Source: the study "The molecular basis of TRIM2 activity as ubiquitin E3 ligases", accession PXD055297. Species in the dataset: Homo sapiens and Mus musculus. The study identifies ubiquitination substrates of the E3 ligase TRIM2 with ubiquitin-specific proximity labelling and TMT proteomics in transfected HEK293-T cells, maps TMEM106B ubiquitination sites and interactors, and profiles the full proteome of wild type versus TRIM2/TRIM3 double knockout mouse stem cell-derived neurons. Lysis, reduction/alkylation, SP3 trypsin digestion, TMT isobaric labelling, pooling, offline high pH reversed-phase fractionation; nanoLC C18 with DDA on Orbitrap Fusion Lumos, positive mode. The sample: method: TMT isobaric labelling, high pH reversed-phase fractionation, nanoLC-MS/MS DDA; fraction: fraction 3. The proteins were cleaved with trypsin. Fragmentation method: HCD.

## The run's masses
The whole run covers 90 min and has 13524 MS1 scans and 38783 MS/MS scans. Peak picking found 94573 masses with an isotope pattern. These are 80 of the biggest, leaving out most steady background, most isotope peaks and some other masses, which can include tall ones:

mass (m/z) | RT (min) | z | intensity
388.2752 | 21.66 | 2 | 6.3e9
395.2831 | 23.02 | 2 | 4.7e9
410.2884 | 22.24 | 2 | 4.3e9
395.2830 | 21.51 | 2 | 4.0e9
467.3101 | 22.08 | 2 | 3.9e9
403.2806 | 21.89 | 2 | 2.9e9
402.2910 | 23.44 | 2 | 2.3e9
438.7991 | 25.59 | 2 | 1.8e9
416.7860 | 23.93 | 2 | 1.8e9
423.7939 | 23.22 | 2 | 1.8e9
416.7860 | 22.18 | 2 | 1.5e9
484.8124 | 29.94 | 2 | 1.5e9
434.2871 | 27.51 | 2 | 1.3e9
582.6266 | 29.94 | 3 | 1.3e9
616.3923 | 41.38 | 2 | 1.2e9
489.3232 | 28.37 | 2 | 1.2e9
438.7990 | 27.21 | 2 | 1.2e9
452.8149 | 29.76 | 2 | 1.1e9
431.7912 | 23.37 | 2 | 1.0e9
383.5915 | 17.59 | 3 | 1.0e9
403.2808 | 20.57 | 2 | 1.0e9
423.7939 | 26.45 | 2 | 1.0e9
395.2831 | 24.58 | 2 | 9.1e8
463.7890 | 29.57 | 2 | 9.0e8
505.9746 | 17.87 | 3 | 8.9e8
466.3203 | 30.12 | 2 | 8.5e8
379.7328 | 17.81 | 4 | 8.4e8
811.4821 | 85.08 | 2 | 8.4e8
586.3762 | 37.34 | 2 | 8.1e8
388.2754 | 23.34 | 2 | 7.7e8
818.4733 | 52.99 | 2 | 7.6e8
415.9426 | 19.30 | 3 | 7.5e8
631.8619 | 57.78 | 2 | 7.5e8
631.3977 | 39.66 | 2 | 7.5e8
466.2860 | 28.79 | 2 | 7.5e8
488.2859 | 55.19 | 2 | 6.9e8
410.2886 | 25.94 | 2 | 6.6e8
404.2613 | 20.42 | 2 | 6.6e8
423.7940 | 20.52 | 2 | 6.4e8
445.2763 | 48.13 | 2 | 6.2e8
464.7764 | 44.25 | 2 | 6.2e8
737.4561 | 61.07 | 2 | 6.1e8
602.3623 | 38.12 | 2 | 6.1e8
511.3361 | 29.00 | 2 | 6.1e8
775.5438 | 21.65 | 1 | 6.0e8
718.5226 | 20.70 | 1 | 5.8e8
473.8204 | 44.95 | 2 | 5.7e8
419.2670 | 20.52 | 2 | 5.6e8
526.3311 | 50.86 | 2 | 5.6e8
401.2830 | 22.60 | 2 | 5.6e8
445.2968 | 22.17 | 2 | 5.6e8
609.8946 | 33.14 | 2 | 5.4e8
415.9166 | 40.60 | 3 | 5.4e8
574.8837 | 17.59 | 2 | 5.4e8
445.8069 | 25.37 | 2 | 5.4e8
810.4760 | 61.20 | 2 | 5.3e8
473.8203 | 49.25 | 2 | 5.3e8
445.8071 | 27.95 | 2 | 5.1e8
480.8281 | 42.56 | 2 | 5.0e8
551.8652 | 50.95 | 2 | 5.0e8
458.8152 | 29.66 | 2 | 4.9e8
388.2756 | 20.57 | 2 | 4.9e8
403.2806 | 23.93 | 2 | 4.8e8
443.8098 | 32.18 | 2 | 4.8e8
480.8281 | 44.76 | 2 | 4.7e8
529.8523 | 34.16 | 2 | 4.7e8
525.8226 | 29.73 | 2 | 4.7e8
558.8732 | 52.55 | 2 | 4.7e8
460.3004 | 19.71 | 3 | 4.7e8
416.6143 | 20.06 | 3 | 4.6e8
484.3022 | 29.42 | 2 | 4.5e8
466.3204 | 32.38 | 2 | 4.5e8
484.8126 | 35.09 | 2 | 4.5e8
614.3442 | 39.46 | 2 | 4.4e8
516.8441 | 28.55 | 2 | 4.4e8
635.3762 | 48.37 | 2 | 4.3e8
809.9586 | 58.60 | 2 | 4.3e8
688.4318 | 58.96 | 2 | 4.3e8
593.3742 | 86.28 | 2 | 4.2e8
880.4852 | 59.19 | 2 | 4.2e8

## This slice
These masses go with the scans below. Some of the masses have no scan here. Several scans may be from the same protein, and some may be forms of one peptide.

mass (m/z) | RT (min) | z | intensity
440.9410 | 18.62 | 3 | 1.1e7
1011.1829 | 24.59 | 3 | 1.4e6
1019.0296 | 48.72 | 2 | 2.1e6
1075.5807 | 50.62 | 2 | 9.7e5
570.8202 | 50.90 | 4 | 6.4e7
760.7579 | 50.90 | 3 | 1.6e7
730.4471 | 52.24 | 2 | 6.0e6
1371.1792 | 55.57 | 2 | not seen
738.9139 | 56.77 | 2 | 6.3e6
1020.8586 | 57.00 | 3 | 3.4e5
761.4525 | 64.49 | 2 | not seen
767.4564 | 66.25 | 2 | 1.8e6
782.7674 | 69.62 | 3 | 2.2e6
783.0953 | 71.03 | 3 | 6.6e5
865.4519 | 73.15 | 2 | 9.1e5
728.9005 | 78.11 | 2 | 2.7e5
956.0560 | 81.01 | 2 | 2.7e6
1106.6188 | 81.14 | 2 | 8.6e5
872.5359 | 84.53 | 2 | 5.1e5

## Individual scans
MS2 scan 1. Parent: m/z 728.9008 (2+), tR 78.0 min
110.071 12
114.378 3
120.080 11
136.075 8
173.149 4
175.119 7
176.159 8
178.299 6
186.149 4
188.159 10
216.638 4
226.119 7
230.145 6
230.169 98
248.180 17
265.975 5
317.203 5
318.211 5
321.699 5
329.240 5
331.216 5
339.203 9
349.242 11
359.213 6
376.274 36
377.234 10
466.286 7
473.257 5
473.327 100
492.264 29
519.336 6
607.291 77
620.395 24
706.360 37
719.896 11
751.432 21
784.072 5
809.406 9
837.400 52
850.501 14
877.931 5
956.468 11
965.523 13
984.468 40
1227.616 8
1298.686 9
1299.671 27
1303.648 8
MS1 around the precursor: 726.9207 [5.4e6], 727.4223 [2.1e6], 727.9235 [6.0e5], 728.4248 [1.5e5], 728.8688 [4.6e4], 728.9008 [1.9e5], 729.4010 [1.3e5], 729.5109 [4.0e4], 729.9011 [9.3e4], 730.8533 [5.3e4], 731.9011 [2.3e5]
Annotation:
m/z 376.274: y1
m/z 473.327: y2
m/z 620.395: y3
m/z 751.432: y4
m/z 850.501: y5
m/z 965.523: y6
m/z 377.234: b1
m/z 492.264: b2
m/z 607.291: b3
m/z 706.360: b4
m/z 837.400: b5
m/z 984.468: b6
m/z 349.242: a1
m/z 809.406: a5
m/z 956.468: a6
m/z 719.896: prec-H2O²⁺
m/z 120.080: F immonium
m/z 230.169: intact tag
First choice: [TMT6plex]-FDDVMFPK[TMT6plex]
Est. probability: 99%
Protein: Palmitoyltransferase ZDHHC4 (Zdhhc4, Q9D6H5)

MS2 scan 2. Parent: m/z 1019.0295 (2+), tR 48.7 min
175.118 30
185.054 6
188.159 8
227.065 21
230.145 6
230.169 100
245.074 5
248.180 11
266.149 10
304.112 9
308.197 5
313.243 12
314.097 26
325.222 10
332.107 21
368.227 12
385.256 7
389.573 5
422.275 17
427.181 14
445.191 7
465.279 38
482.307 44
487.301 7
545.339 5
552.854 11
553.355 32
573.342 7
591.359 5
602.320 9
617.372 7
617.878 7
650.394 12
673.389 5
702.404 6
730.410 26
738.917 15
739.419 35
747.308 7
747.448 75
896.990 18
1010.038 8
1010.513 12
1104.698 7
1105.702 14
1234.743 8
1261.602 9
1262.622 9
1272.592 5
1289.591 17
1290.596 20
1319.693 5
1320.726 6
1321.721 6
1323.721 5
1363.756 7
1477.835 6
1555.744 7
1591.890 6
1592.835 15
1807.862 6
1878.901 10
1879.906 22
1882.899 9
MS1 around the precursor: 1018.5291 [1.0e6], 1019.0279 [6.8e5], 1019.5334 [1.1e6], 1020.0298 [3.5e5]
Annotation: no ion series assigned
First choice: no confident match

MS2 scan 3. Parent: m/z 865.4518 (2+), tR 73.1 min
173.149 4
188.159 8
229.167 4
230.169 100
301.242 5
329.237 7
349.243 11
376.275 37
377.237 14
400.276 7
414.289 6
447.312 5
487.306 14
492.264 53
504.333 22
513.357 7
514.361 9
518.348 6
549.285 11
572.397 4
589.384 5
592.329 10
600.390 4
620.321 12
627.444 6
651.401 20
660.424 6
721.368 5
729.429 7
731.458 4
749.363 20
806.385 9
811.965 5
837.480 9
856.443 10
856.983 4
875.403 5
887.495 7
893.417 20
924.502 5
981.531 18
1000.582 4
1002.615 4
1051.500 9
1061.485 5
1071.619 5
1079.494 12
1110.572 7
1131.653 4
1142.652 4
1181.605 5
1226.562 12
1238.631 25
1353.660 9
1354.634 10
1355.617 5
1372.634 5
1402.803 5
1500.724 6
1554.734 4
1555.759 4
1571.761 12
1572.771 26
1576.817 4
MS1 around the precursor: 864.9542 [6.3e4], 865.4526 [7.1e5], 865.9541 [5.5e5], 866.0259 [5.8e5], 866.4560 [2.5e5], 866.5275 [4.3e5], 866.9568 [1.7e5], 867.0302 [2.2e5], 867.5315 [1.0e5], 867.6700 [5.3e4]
Annotation:
m/z 376.275: y1
m/z 504.333: y2
m/z 651.401: y3
m/z 837.480: y4
m/z 924.502: y5
m/z 981.531: y6
m/z 1110.572: y7
m/z 1181.605: y8
m/z 1238.631: y9
m/z 1353.660: y10
m/z 377.237: b1
m/z 492.264: b2
m/z 549.285: b3
m/z 620.321: b4
m/z 749.363: b5
m/z 806.385: b6
m/z 893.417: b7
m/z 1079.494: b8
m/z 1226.562: b9
m/z 487.306: y2-NH3
m/z 875.403: b7-H2O
m/z 1061.485: b8-H2O
m/z 349.243: a1
m/z 592.329: a4
m/z 721.368: a5
m/z 1051.500: a8
m/z 856.443: prec-H2O²⁺
m/z 230.169: intact tag
First choice: [TMT6plex]-FDGAEGSWFQK[TMT6plex]
Est. probability: 99%
Protein: Rho guanine nucleotide exchange factor 1 (Arhgef1, Q61210)

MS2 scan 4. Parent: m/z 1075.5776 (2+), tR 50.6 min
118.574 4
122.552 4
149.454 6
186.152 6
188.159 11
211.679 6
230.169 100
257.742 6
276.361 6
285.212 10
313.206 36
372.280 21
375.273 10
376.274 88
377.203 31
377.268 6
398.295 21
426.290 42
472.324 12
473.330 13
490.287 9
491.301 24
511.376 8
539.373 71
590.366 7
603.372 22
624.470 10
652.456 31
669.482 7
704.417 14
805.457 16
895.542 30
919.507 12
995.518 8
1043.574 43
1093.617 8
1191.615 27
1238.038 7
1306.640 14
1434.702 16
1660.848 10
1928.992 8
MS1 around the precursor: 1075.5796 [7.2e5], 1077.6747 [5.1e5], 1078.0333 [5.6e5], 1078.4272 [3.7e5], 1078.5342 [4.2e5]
Annotation:
m/z 376.274: y1
m/z 491.301: y2
m/z 590.366: y3
m/z 704.417: y4
m/z 805.457: y5
m/z 919.507: y6
m/z 1191.615: y9
m/z 1306.640: y10
m/z 1434.702: y11
m/z 1660.848: y13
m/z 377.203: b1
m/z 490.287: b2
m/z 603.372: b3
m/z 426.290: b2-CH4SO
m/z 539.373: b3-CH4SO
m/z 652.456: b4-CH4SO
m/z 895.542: b6-CH4SO
m/z 1043.574: prec-CH4SO²⁺
m/z 230.169: intact tag
First choice: [TMT6plex]-M[Oxidation]ILIQDGSQNTNVDK[TMT6plex]
Est. probability: 99%
Protein: Far upstream element-binding protein 2 (Khsrp, Q3U0V1)

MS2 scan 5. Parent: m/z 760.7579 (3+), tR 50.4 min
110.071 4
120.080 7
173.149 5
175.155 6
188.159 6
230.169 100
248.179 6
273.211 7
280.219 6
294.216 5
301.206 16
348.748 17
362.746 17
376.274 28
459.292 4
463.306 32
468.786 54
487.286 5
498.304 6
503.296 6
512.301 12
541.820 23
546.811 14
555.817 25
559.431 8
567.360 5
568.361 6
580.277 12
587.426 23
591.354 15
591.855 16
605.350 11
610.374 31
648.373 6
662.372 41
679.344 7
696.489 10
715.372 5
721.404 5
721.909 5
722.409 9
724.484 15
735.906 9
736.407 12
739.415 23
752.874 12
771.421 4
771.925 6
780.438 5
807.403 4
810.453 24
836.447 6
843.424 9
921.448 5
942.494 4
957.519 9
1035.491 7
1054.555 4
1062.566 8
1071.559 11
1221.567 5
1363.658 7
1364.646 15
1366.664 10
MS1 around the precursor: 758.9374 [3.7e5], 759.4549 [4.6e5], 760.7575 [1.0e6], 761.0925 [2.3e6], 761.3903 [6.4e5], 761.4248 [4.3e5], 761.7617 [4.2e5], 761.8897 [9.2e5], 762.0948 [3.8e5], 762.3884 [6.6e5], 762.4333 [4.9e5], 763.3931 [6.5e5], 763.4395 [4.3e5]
Annotation:
m/z 376.274: y1
m/z 463.306: y2
m/z 610.374: y3
m/z 739.415: y4
m/z 810.453: y5
m/z 957.519: y6
m/z 1071.559: y7
m/z 587.426: b1
m/z 294.216: b1²⁺
m/z 724.484: b2
m/z 362.746: b2²⁺
m/z 468.786: b4²⁺
m/z 512.301: b5²⁺
m/z 555.817: b6²⁺
m/z 605.350: b7²⁺
m/z 662.372: b8²⁺
m/z 735.906: b9²⁺
m/z 771.421: b10²⁺
m/z 721.404: y4-H2O
m/z 503.296: b5-H2O²⁺
m/z 546.811: b6-H2O²⁺
m/z 559.431: a1
m/z 696.489: a2
m/z 110.071: H immonium
m/z 120.080: F immonium
m/z 230.169: intact tag
m/z 736.407: b9²⁺+i
m/z 771.925: b10²⁺+i
First choice: [TMT6plex]-K[TMT6plex]HPDSSVNFAEFSK[TMT6plex]
Est. probability: 99%
Protein: High mobility group protein B2 (Hmgb2, P30681)

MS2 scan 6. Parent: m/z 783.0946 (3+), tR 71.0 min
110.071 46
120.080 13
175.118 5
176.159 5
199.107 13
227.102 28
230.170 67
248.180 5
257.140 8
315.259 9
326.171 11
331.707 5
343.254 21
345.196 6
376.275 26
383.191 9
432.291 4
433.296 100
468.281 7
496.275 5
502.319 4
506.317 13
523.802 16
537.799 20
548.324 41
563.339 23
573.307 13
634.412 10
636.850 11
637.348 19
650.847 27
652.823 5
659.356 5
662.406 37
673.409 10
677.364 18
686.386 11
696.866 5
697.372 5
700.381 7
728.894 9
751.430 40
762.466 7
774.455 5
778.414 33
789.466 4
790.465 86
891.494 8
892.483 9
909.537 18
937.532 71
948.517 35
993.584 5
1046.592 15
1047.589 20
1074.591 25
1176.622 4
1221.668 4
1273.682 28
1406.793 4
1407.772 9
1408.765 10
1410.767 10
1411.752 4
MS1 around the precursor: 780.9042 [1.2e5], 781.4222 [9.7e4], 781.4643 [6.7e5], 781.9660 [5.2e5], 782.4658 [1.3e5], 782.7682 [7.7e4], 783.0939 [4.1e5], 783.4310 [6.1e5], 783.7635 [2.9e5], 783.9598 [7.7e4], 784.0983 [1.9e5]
Annotation:
m/z 376.275: y1
m/z 433.296: y2
m/z 548.324: y3
m/z 677.364: y4
m/z 778.414: y5
m/z 891.494: y6
m/z 948.517: y7
m/z 1047.589: y8
m/z 1176.622: y9
m/z 1273.682: y10
m/z 637.348: y10²⁺
m/z 343.254: b1
m/z 506.317: b2
m/z 563.339: b3
m/z 662.406: b4
m/z 790.465: b5
m/z 937.532: b6
m/z 1074.591: b7
m/z 537.799: b7²⁺
m/z 650.847: b9²⁺
m/z 700.381: b10²⁺
m/z 728.894: b11²⁺
m/z 659.356: y4-H2O
m/z 696.866: y11-H2O²⁺
m/z 315.259: a1
m/z 634.412: a4
m/z 762.466: a5
m/z 909.537: a6
m/z 1046.592: a7
m/z 199.107: internal-PE-CO
m/z 227.102: internal-PE
m/z 326.171: internal-PEV
m/z 383.191: internal-PEVG
m/z 496.275: internal-PEVGL
m/z 110.071: H immonium
m/z 120.080: F immonium
m/z 230.170: intact tag
m/z 697.372: y11-H2O²⁺+i
First choice: [TMT6plex]-LYGVQFHPEVGLTEN[Deamidated]GK[TMT6plex]
Est. probability: 99%
Protein: GMP synthase [glutamine-hydrolyzing] (Gmps, Q3THK7)

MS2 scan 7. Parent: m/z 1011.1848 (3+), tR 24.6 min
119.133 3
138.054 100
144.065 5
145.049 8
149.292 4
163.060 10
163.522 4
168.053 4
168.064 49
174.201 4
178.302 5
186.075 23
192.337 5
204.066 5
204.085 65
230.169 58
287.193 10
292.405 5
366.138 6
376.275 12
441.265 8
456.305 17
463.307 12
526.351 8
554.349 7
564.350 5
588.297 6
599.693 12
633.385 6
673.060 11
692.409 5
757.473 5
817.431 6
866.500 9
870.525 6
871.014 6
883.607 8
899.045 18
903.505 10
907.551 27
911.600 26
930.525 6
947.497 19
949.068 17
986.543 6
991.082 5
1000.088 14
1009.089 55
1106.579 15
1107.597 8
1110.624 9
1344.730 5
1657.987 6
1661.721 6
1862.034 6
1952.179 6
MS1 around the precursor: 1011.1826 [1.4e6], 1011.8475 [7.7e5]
Annotation:
m/z 376.275: y1
m/z 463.307: y2
m/z 564.350: y3
m/z 692.409: y4
m/z 903.505: y6
m/z 287.193: b1
m/z 441.265: b3
m/z 554.349: b4
m/z 911.600: b5
m/z 456.305: b5²⁺
m/z 526.351: a4
m/z 883.607: a5
m/z 138.054: HexNAc fragment
m/z 144.065: HexNAc fragment
m/z 168.064: HexNAc-2H2O
m/z 186.075: HexNAc-H2O
m/z 204.085: HexNAc
m/z 366.138: HexHexNAc
m/z 673.060: Y1³⁺
m/z 907.551: Y0²⁺
m/z 1009.089: Y1²⁺
m/z 1110.624: Y2²⁺
m/z 230.169: intact tag
First choice: [TMT6plex]-GPGIK[TMT6plex]PN[Glycan:HexNAc2Hex5]QTSK[TMT6plex] at M+1
Est. probability: 90%
Protein: N-acetylglucosamine-6-sulfatase (Gns, Q8BFR4)

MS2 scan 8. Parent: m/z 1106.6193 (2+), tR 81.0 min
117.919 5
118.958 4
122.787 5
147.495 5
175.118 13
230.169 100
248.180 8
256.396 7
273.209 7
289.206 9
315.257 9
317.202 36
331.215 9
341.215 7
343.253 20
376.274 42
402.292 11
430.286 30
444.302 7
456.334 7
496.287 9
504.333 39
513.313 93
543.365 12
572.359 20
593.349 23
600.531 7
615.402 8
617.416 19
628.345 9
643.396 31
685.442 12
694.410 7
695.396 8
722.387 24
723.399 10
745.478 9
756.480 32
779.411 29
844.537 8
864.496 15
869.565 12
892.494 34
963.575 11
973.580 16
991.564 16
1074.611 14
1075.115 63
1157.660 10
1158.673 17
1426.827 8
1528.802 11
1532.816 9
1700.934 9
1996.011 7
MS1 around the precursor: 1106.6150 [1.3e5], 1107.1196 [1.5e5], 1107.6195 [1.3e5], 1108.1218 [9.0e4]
Annotation:
m/z 376.274: y1
m/z 504.333: y2
m/z 617.416: y3
m/z 745.478: y4
m/z 844.537: y5
m/z 973.580: y6
m/z 317.202: b1
m/z 430.286: b2
m/z 593.349: b3
m/z 722.387: b4
m/z 779.411: b5
m/z 892.494: b6
m/z 991.564: b7
m/z 289.206: a1
m/z 402.292: a2
m/z 864.496: a6
m/z 963.575: a7
m/z 1074.611: prec-CH4SO²⁺
m/z 341.215: internal-VQI
m/z 230.169: intact tag
First choice: [TMT6plex]-SLYEGLVM[Oxidation]TEVQIQK[TMT6plex]
Est. probability: 99%
Protein: GrpE protein homolog 1, mitochondrial (Grpel1, Q99LP6)

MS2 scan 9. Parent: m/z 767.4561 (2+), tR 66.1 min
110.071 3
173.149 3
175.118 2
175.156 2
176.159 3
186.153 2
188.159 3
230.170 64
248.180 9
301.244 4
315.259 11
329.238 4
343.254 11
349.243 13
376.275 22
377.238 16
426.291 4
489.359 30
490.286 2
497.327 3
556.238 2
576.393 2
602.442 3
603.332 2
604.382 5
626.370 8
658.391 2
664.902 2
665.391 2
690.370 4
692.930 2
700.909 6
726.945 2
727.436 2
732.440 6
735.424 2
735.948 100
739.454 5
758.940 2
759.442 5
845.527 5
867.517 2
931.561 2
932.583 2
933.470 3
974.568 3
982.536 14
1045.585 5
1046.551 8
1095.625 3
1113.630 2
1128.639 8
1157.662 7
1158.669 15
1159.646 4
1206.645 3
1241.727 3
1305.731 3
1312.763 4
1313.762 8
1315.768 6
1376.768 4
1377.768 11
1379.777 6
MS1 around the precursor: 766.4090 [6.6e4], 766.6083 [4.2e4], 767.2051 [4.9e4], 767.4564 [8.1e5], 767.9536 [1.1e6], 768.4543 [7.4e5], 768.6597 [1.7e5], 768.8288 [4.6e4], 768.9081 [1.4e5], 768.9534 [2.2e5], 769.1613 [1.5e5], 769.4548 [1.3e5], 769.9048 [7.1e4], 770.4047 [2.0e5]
Annotation:
m/z 376.275: y1
m/z 489.359: y2
m/z 602.442: y3
m/z 1157.662: y8
m/z 377.238: b1
m/z 603.332: b3
m/z 349.243: a1
m/z 758.940: prec-NH3²⁺
m/z 230.170: intact tag
First choice: [TMT6plex]-FPETNNILK[TMT6plex]
Est. probability: 98%
Protein: GMP synthase [glutamine-hydrolyzing] (Gmps, Q3THK7)

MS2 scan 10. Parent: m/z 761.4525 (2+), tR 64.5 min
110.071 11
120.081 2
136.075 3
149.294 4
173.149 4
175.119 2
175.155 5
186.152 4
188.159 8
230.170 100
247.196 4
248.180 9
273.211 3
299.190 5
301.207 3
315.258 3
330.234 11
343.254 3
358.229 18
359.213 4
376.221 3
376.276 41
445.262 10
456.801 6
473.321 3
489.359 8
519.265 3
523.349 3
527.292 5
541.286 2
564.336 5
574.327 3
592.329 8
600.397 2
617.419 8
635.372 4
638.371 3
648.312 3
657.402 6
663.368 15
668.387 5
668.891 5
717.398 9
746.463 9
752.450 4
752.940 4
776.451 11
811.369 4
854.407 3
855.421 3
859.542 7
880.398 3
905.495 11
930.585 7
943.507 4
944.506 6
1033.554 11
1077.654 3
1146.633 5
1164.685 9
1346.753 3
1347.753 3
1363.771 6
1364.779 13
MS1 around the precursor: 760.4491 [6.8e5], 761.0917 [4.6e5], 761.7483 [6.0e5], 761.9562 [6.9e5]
Annotation:
m/z 376.276: y1
m/z 489.359: y2
m/z 617.419: y3
m/z 746.463: y4
m/z 859.542: y5
m/z 930.585: y6
m/z 1077.654: y7
m/z 1164.685: y8
m/z 358.229: b1
m/z 445.262: b2
m/z 592.329: b3
m/z 663.368: b4
m/z 776.451: b5
m/z 905.495: b6
m/z 1033.554: b7
m/z 1146.633: b8
m/z 600.397: y3-NH3
m/z 330.234: a1
m/z 564.336: a3
m/z 635.372: a4
m/z 752.450: prec-H2O²⁺
m/z 752.940: prec-NH3²⁺
m/z 120.081: F immonium
m/z 230.170: intact tag
First choice: [TMT6plex]-QSFALEQLK[TMT6plex]
Est. probability: 99%
Protein: Rho guanine nucleotide exchange factor 1 (Arhgef1, Q61210)

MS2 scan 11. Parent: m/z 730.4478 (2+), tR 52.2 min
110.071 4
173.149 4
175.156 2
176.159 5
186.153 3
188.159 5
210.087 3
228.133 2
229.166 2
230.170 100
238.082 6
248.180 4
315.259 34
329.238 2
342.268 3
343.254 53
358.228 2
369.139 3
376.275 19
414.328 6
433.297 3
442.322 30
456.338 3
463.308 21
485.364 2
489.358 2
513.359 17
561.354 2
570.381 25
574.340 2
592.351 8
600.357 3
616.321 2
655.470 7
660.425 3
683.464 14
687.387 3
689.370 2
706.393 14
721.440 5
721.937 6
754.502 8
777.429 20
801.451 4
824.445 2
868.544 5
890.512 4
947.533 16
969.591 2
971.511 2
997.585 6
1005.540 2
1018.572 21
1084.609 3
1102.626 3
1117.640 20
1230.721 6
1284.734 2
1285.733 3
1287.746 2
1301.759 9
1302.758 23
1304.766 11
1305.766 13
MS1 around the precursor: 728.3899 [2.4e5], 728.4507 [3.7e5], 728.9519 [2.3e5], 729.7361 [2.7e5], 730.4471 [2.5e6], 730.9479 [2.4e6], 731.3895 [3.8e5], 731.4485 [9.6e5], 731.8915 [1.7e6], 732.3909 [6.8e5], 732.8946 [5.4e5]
Annotation:
m/z 376.275: y1
m/z 463.308: y2
m/z 592.351: y3
m/z 706.393: y4
m/z 777.429: y5
m/z 890.512: y6
m/z 947.533: y7
m/z 1018.572: y8
m/z 1117.640: y9
m/z 343.254: b1
m/z 442.322: b2
m/z 513.359: b3
m/z 570.381: b4
m/z 683.464: b5
m/z 754.502: b6
m/z 868.544: b7
m/z 997.585: b8
m/z 574.340: y3-H2O
m/z 689.370: y4-NH3
m/z 315.259: a1
m/z 414.328: a2
m/z 485.364: a3
m/z 655.470: a5
m/z 969.591: a8
m/z 721.440: prec-H2O²⁺
m/z 721.937: prec-NH3²⁺
m/z 228.133: internal-VAG
m/z 230.170: intact tag
First choice: [TMT6plex]-IVAGIANESK[TMT6plex]
Est. probability: 99%
Protein: GMP synthase [glutamine-hydrolyzing] (Gmps, Q3THK7)

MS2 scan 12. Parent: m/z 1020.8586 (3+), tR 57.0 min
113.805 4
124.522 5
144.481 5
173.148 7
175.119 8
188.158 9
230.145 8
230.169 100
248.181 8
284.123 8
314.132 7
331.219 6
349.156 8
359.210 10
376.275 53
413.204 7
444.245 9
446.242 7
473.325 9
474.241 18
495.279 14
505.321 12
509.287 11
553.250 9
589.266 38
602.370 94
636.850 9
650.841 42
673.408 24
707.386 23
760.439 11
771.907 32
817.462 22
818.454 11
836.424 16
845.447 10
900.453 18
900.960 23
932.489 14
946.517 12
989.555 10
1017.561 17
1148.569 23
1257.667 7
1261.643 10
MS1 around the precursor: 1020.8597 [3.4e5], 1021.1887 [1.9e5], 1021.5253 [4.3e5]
Annotation:
m/z 376.275: y1
m/z 505.321: y2
m/z 602.370: y3
m/z 673.408: y4
m/z 760.439: y5
m/z 817.462: y6
m/z 932.489: y7
m/z 1148.569: y9
m/z 1261.643: y10
m/z 359.210: b1
m/z 474.241: b2
m/z 589.266: b3
m/z 946.517: b4
m/z 1017.561: b5
m/z 509.287: b5²⁺
m/z 650.841: b8²⁺
m/z 707.386: b9²⁺
m/z 771.907: b10²⁺
m/z 836.424: b11²⁺
m/z 900.453: b12²⁺
m/z 331.219: a1
m/z 446.242: a2
m/z 284.123: internal-PGE
m/z 230.169: intact tag
m/z 900.960: b12²⁺+i
First choice: [TMT6plex]-EDDK[TMT6plex]APGELEEQLSEDGSAPEK[TMT6plex]
Est. probability: 99%
Protein: Zinc finger protein 318 (Znf318, Q99PP2)

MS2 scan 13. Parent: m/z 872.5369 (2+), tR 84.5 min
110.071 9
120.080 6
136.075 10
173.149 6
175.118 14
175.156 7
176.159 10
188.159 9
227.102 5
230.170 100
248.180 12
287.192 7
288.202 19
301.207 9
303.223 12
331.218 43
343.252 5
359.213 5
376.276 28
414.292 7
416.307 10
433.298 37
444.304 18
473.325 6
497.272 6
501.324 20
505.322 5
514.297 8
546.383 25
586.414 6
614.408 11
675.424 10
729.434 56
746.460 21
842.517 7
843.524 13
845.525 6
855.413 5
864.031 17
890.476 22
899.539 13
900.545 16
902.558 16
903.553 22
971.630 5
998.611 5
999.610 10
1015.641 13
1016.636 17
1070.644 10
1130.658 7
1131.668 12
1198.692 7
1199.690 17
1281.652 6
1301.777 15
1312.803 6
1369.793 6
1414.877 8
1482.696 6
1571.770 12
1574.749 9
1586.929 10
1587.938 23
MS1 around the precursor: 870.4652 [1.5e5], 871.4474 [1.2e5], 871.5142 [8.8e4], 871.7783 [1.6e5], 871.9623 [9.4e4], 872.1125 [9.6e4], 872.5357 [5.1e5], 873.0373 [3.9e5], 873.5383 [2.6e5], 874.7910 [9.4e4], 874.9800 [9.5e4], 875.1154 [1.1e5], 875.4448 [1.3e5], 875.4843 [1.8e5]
Annotation:
m/z 376.276: y1
m/z 433.298: y2
m/z 546.383: y3
m/z 675.424: y4
m/z 746.460: y5
m/z 845.525: y6
m/z 902.558: y7
m/z 1015.641: y8
m/z 1130.658: y9
m/z 331.218: b1
m/z 444.304: b2
m/z 501.324: b3
m/z 614.408: b4
m/z 729.434: b5
m/z 842.517: b6
m/z 899.539: b7
m/z 998.611: b8
m/z 1198.692: b10
m/z 303.223: a1
m/z 416.307: a2
m/z 473.325: a3
m/z 586.414: a4
m/z 864.031: prec-NH3²⁺
m/z 230.170: intact tag
First choice: [TMT6plex]-TIGLDIGVAEIGK[TMT6plex]
Est. probability: 99%
Protein: Zinc finger protein 318 (Znf318, Q99PP2)

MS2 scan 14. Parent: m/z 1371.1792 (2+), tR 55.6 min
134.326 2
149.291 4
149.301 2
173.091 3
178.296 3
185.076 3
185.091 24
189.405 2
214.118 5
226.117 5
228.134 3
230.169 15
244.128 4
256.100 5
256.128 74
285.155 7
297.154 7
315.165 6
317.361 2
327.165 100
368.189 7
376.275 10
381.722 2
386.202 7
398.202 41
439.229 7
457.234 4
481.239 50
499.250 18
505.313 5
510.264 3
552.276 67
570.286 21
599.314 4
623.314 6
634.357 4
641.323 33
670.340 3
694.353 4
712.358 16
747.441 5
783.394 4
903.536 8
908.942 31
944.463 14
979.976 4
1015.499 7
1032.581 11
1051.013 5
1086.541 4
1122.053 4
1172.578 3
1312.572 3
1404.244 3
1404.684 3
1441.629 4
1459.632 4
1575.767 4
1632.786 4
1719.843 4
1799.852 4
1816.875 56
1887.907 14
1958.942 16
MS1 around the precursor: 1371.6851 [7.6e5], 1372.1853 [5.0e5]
Annotation:
m/z 376.275: y1
m/z 505.313: y2
m/z 634.357: y3
m/z 747.441: y4
m/z 903.536: y5
m/z 1032.581: y6
m/z 1575.767: y13
m/z 1632.786: y14
m/z 1719.843: y15
m/z 1816.875: y16
m/z 908.942: y16²⁺
m/z 1887.907: y17
m/z 944.463: y17²⁺
m/z 1958.942: y18
m/z 979.976: y18²⁺
m/z 1015.499: y19²⁺
m/z 1051.013: y20²⁺
m/z 1086.541: y21²⁺
m/z 1122.053: y22²⁺
m/z 1172.578: y23²⁺
m/z 185.091: b2
m/z 256.128: b3
m/z 327.165: b4
m/z 398.202: b5
m/z 499.250: b6
m/z 570.286: b7
m/z 641.323: b8
m/z 712.358: b9
m/z 783.394: b10
m/z 1799.852: y16-NH3
m/z 481.239: b6-H2O
m/z 552.276: b7-H2O
m/z 623.314: b8-H2O
m/z 694.353: b9-H2O
m/z 228.134: a3
m/z 173.091: internal-AT
m/z 214.118: internal-AAA
m/z 226.117: internal-AAT-H2O
m/z 244.128: internal-AAT
m/z 285.155: internal-AAAA
m/z 315.165: internal-AAAT
m/z 230.169: intact tag
First choice: [Acetyl]-AAAAATAAAAAAPSGGGGGGEEERLEEK[TMT6plex]
Est. probability: 99%
Protein: Isoform B of Methyl-CpG-binding protein 2 (Mecp2, Q9Z2D6-2) (or a close relative)

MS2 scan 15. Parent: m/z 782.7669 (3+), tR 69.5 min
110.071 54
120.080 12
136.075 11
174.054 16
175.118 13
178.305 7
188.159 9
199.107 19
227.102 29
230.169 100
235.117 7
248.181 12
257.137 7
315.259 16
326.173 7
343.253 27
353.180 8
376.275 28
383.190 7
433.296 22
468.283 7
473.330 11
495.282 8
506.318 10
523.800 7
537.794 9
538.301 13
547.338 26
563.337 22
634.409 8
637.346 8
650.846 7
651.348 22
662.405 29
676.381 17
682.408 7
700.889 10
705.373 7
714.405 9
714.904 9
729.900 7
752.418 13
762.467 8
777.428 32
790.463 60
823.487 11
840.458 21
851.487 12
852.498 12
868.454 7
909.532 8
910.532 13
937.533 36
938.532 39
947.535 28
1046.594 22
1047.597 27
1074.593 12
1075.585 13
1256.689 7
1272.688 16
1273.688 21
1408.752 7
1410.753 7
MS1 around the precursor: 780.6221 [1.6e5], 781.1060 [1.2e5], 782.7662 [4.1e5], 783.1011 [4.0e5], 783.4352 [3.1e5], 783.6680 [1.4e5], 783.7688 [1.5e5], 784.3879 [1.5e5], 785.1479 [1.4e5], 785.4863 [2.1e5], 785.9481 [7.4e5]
Relative to scan 6, the neutral mass is about 0.98 Da lighter. Recurring here: scan 6's b4, b5, b6, b7, b7²⁺, b9²⁺, y1 and y2. Moved by the same mass: scan 6's y3 to 547.338, y4 to 676.381, y5 to 777.428, y7 to 947.535, y8 to 1046.594.
Annotation:
m/z 376.275: y1
m/z 433.296: y2
m/z 547.338: y3
m/z 676.381: y4
m/z 777.428: y5
m/z 947.535: y7
m/z 1046.594: y8
m/z 523.800: y8²⁺
m/z 1272.688: y10
m/z 343.253: b1
m/z 506.318: b2
m/z 563.337: b3
m/z 662.405: b4
m/z 790.463: b5
m/z 937.533: b6
m/z 1074.593: b7
m/z 537.794: b7²⁺
m/z 650.846: b9²⁺
m/z 315.259: a1
m/z 634.409: a4
m/z 762.467: a5
m/z 909.532: a6
m/z 199.107: internal-PE-CO
m/z 227.102: internal-PE
m/z 235.117: internal-HP
m/z 326.173: internal-PEV
m/z 383.190: internal-PEVG
m/z 110.071: H immonium
m/z 120.080: F immonium
m/z 136.075: Y immonium
m/z 230.169: intact tag
m/z 938.532: b6+i
m/z 1047.597: y8+i
m/z 1273.688: y10+i
First choice: [TMT6plex]-LYGVQFHPEVGLTENGK[TMT6plex]
Est. probability: 99%
Protein: GMP synthase [glutamine-hydrolyzing] (Gmps, Q3THK7)

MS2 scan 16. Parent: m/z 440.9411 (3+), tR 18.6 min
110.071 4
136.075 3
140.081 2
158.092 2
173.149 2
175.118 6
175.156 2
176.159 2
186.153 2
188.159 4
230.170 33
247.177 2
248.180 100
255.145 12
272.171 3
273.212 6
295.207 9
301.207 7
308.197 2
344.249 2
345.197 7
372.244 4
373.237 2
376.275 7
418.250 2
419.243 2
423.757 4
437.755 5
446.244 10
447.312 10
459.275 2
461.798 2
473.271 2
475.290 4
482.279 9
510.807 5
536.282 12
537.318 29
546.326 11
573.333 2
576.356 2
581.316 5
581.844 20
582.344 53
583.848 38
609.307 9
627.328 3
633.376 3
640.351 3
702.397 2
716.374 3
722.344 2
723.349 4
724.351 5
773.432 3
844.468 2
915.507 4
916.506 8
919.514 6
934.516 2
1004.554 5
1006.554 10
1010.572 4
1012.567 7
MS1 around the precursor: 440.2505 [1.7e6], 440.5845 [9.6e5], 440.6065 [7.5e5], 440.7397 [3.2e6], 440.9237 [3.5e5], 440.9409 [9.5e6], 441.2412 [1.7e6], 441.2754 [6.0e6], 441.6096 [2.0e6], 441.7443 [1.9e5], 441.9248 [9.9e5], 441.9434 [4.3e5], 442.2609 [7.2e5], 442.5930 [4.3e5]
Annotation: no ion series assigned
First choice: unidentified

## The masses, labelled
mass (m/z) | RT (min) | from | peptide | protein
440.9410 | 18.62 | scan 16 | unknown | -
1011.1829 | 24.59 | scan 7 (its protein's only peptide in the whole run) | [TMT6plex]-GPGIK[TMT6plex]PN[Glycan:HexNAc2Hex5]QTSK[TMT6plex] at M+1 | Gns (rests on one peptide)
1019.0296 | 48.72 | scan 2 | unknown | -
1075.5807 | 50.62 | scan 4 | [TMT6plex]-M[Oxidation]ILIQDGSQNTNVDK[TMT6plex] | Khsrp
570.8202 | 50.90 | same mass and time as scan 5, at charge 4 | [TMT6plex]-K[TMT6plex]HPDSSVNFAEFSK[TMT6plex] | Hmgb2
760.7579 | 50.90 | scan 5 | [TMT6plex]-K[TMT6plex]HPDSSVNFAEFSK[TMT6plex] | Hmgb2
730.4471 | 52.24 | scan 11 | [TMT6plex]-IVAGIANESK[TMT6plex] | Gmps
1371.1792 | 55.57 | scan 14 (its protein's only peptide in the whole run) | [Acetyl]-AAAAATAAAAAAPSGGGGGGEEERLEEK[TMT6plex] | Mecp2 (or a close relative) (rests on one peptide)
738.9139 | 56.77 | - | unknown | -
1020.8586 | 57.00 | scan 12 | [TMT6plex]-EDDK[TMT6plex]APGELEEQLSEDGSAPEK[TMT6plex] | Znf318
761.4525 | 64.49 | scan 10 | [TMT6plex]-QSFALEQLK[TMT6plex] | Arhgef1
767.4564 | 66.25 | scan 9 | [TMT6plex]-FPETNNILK[TMT6plex] | Gmps
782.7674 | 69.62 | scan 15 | [TMT6plex]-LYGVQFHPEVGLTENGK[TMT6plex] | Gmps
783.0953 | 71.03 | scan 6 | [TMT6plex]-LYGVQFHPEVGLTEN[Deamidated]GK[TMT6plex] | Gmps
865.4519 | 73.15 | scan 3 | [TMT6plex]-FDGAEGSWFQK[TMT6plex] | Arhgef1
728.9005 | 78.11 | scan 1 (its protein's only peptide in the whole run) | [TMT6plex]-FDDVMFPK[TMT6plex] | Zdhhc4 (rests on one peptide)
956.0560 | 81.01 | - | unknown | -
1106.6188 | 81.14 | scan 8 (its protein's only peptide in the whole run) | [TMT6plex]-SLYEGLVM[Oxidation]TEVQIQK[TMT6plex] | Grpel1 (rests on one peptide)
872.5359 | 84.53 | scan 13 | [TMT6plex]-TIGLDIGVAEIGK[TMT6plex] | Znf318

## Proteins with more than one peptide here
- Scans 3 and 10: 2 peptides of Rho guanine nucleotide exchange factor 1 (Arhgef1, Q61210). These scans cover residues 499-509 and 518-526 of its 920 residues.
- Scans 6, 9, 11 and 15: 3 peptides of GMP synthase [glutamine-hydrolyzing] (Gmps, Q3THK7). These scans cover residues 173-182, 184-200 and 459-467 of its 693 residues.
- Scans 12 and 13: 2 peptides of Zinc finger protein 318 (Znf318, Q99PP2). These scans cover residues 627-639 and 1247-1268 of its 2237 residues.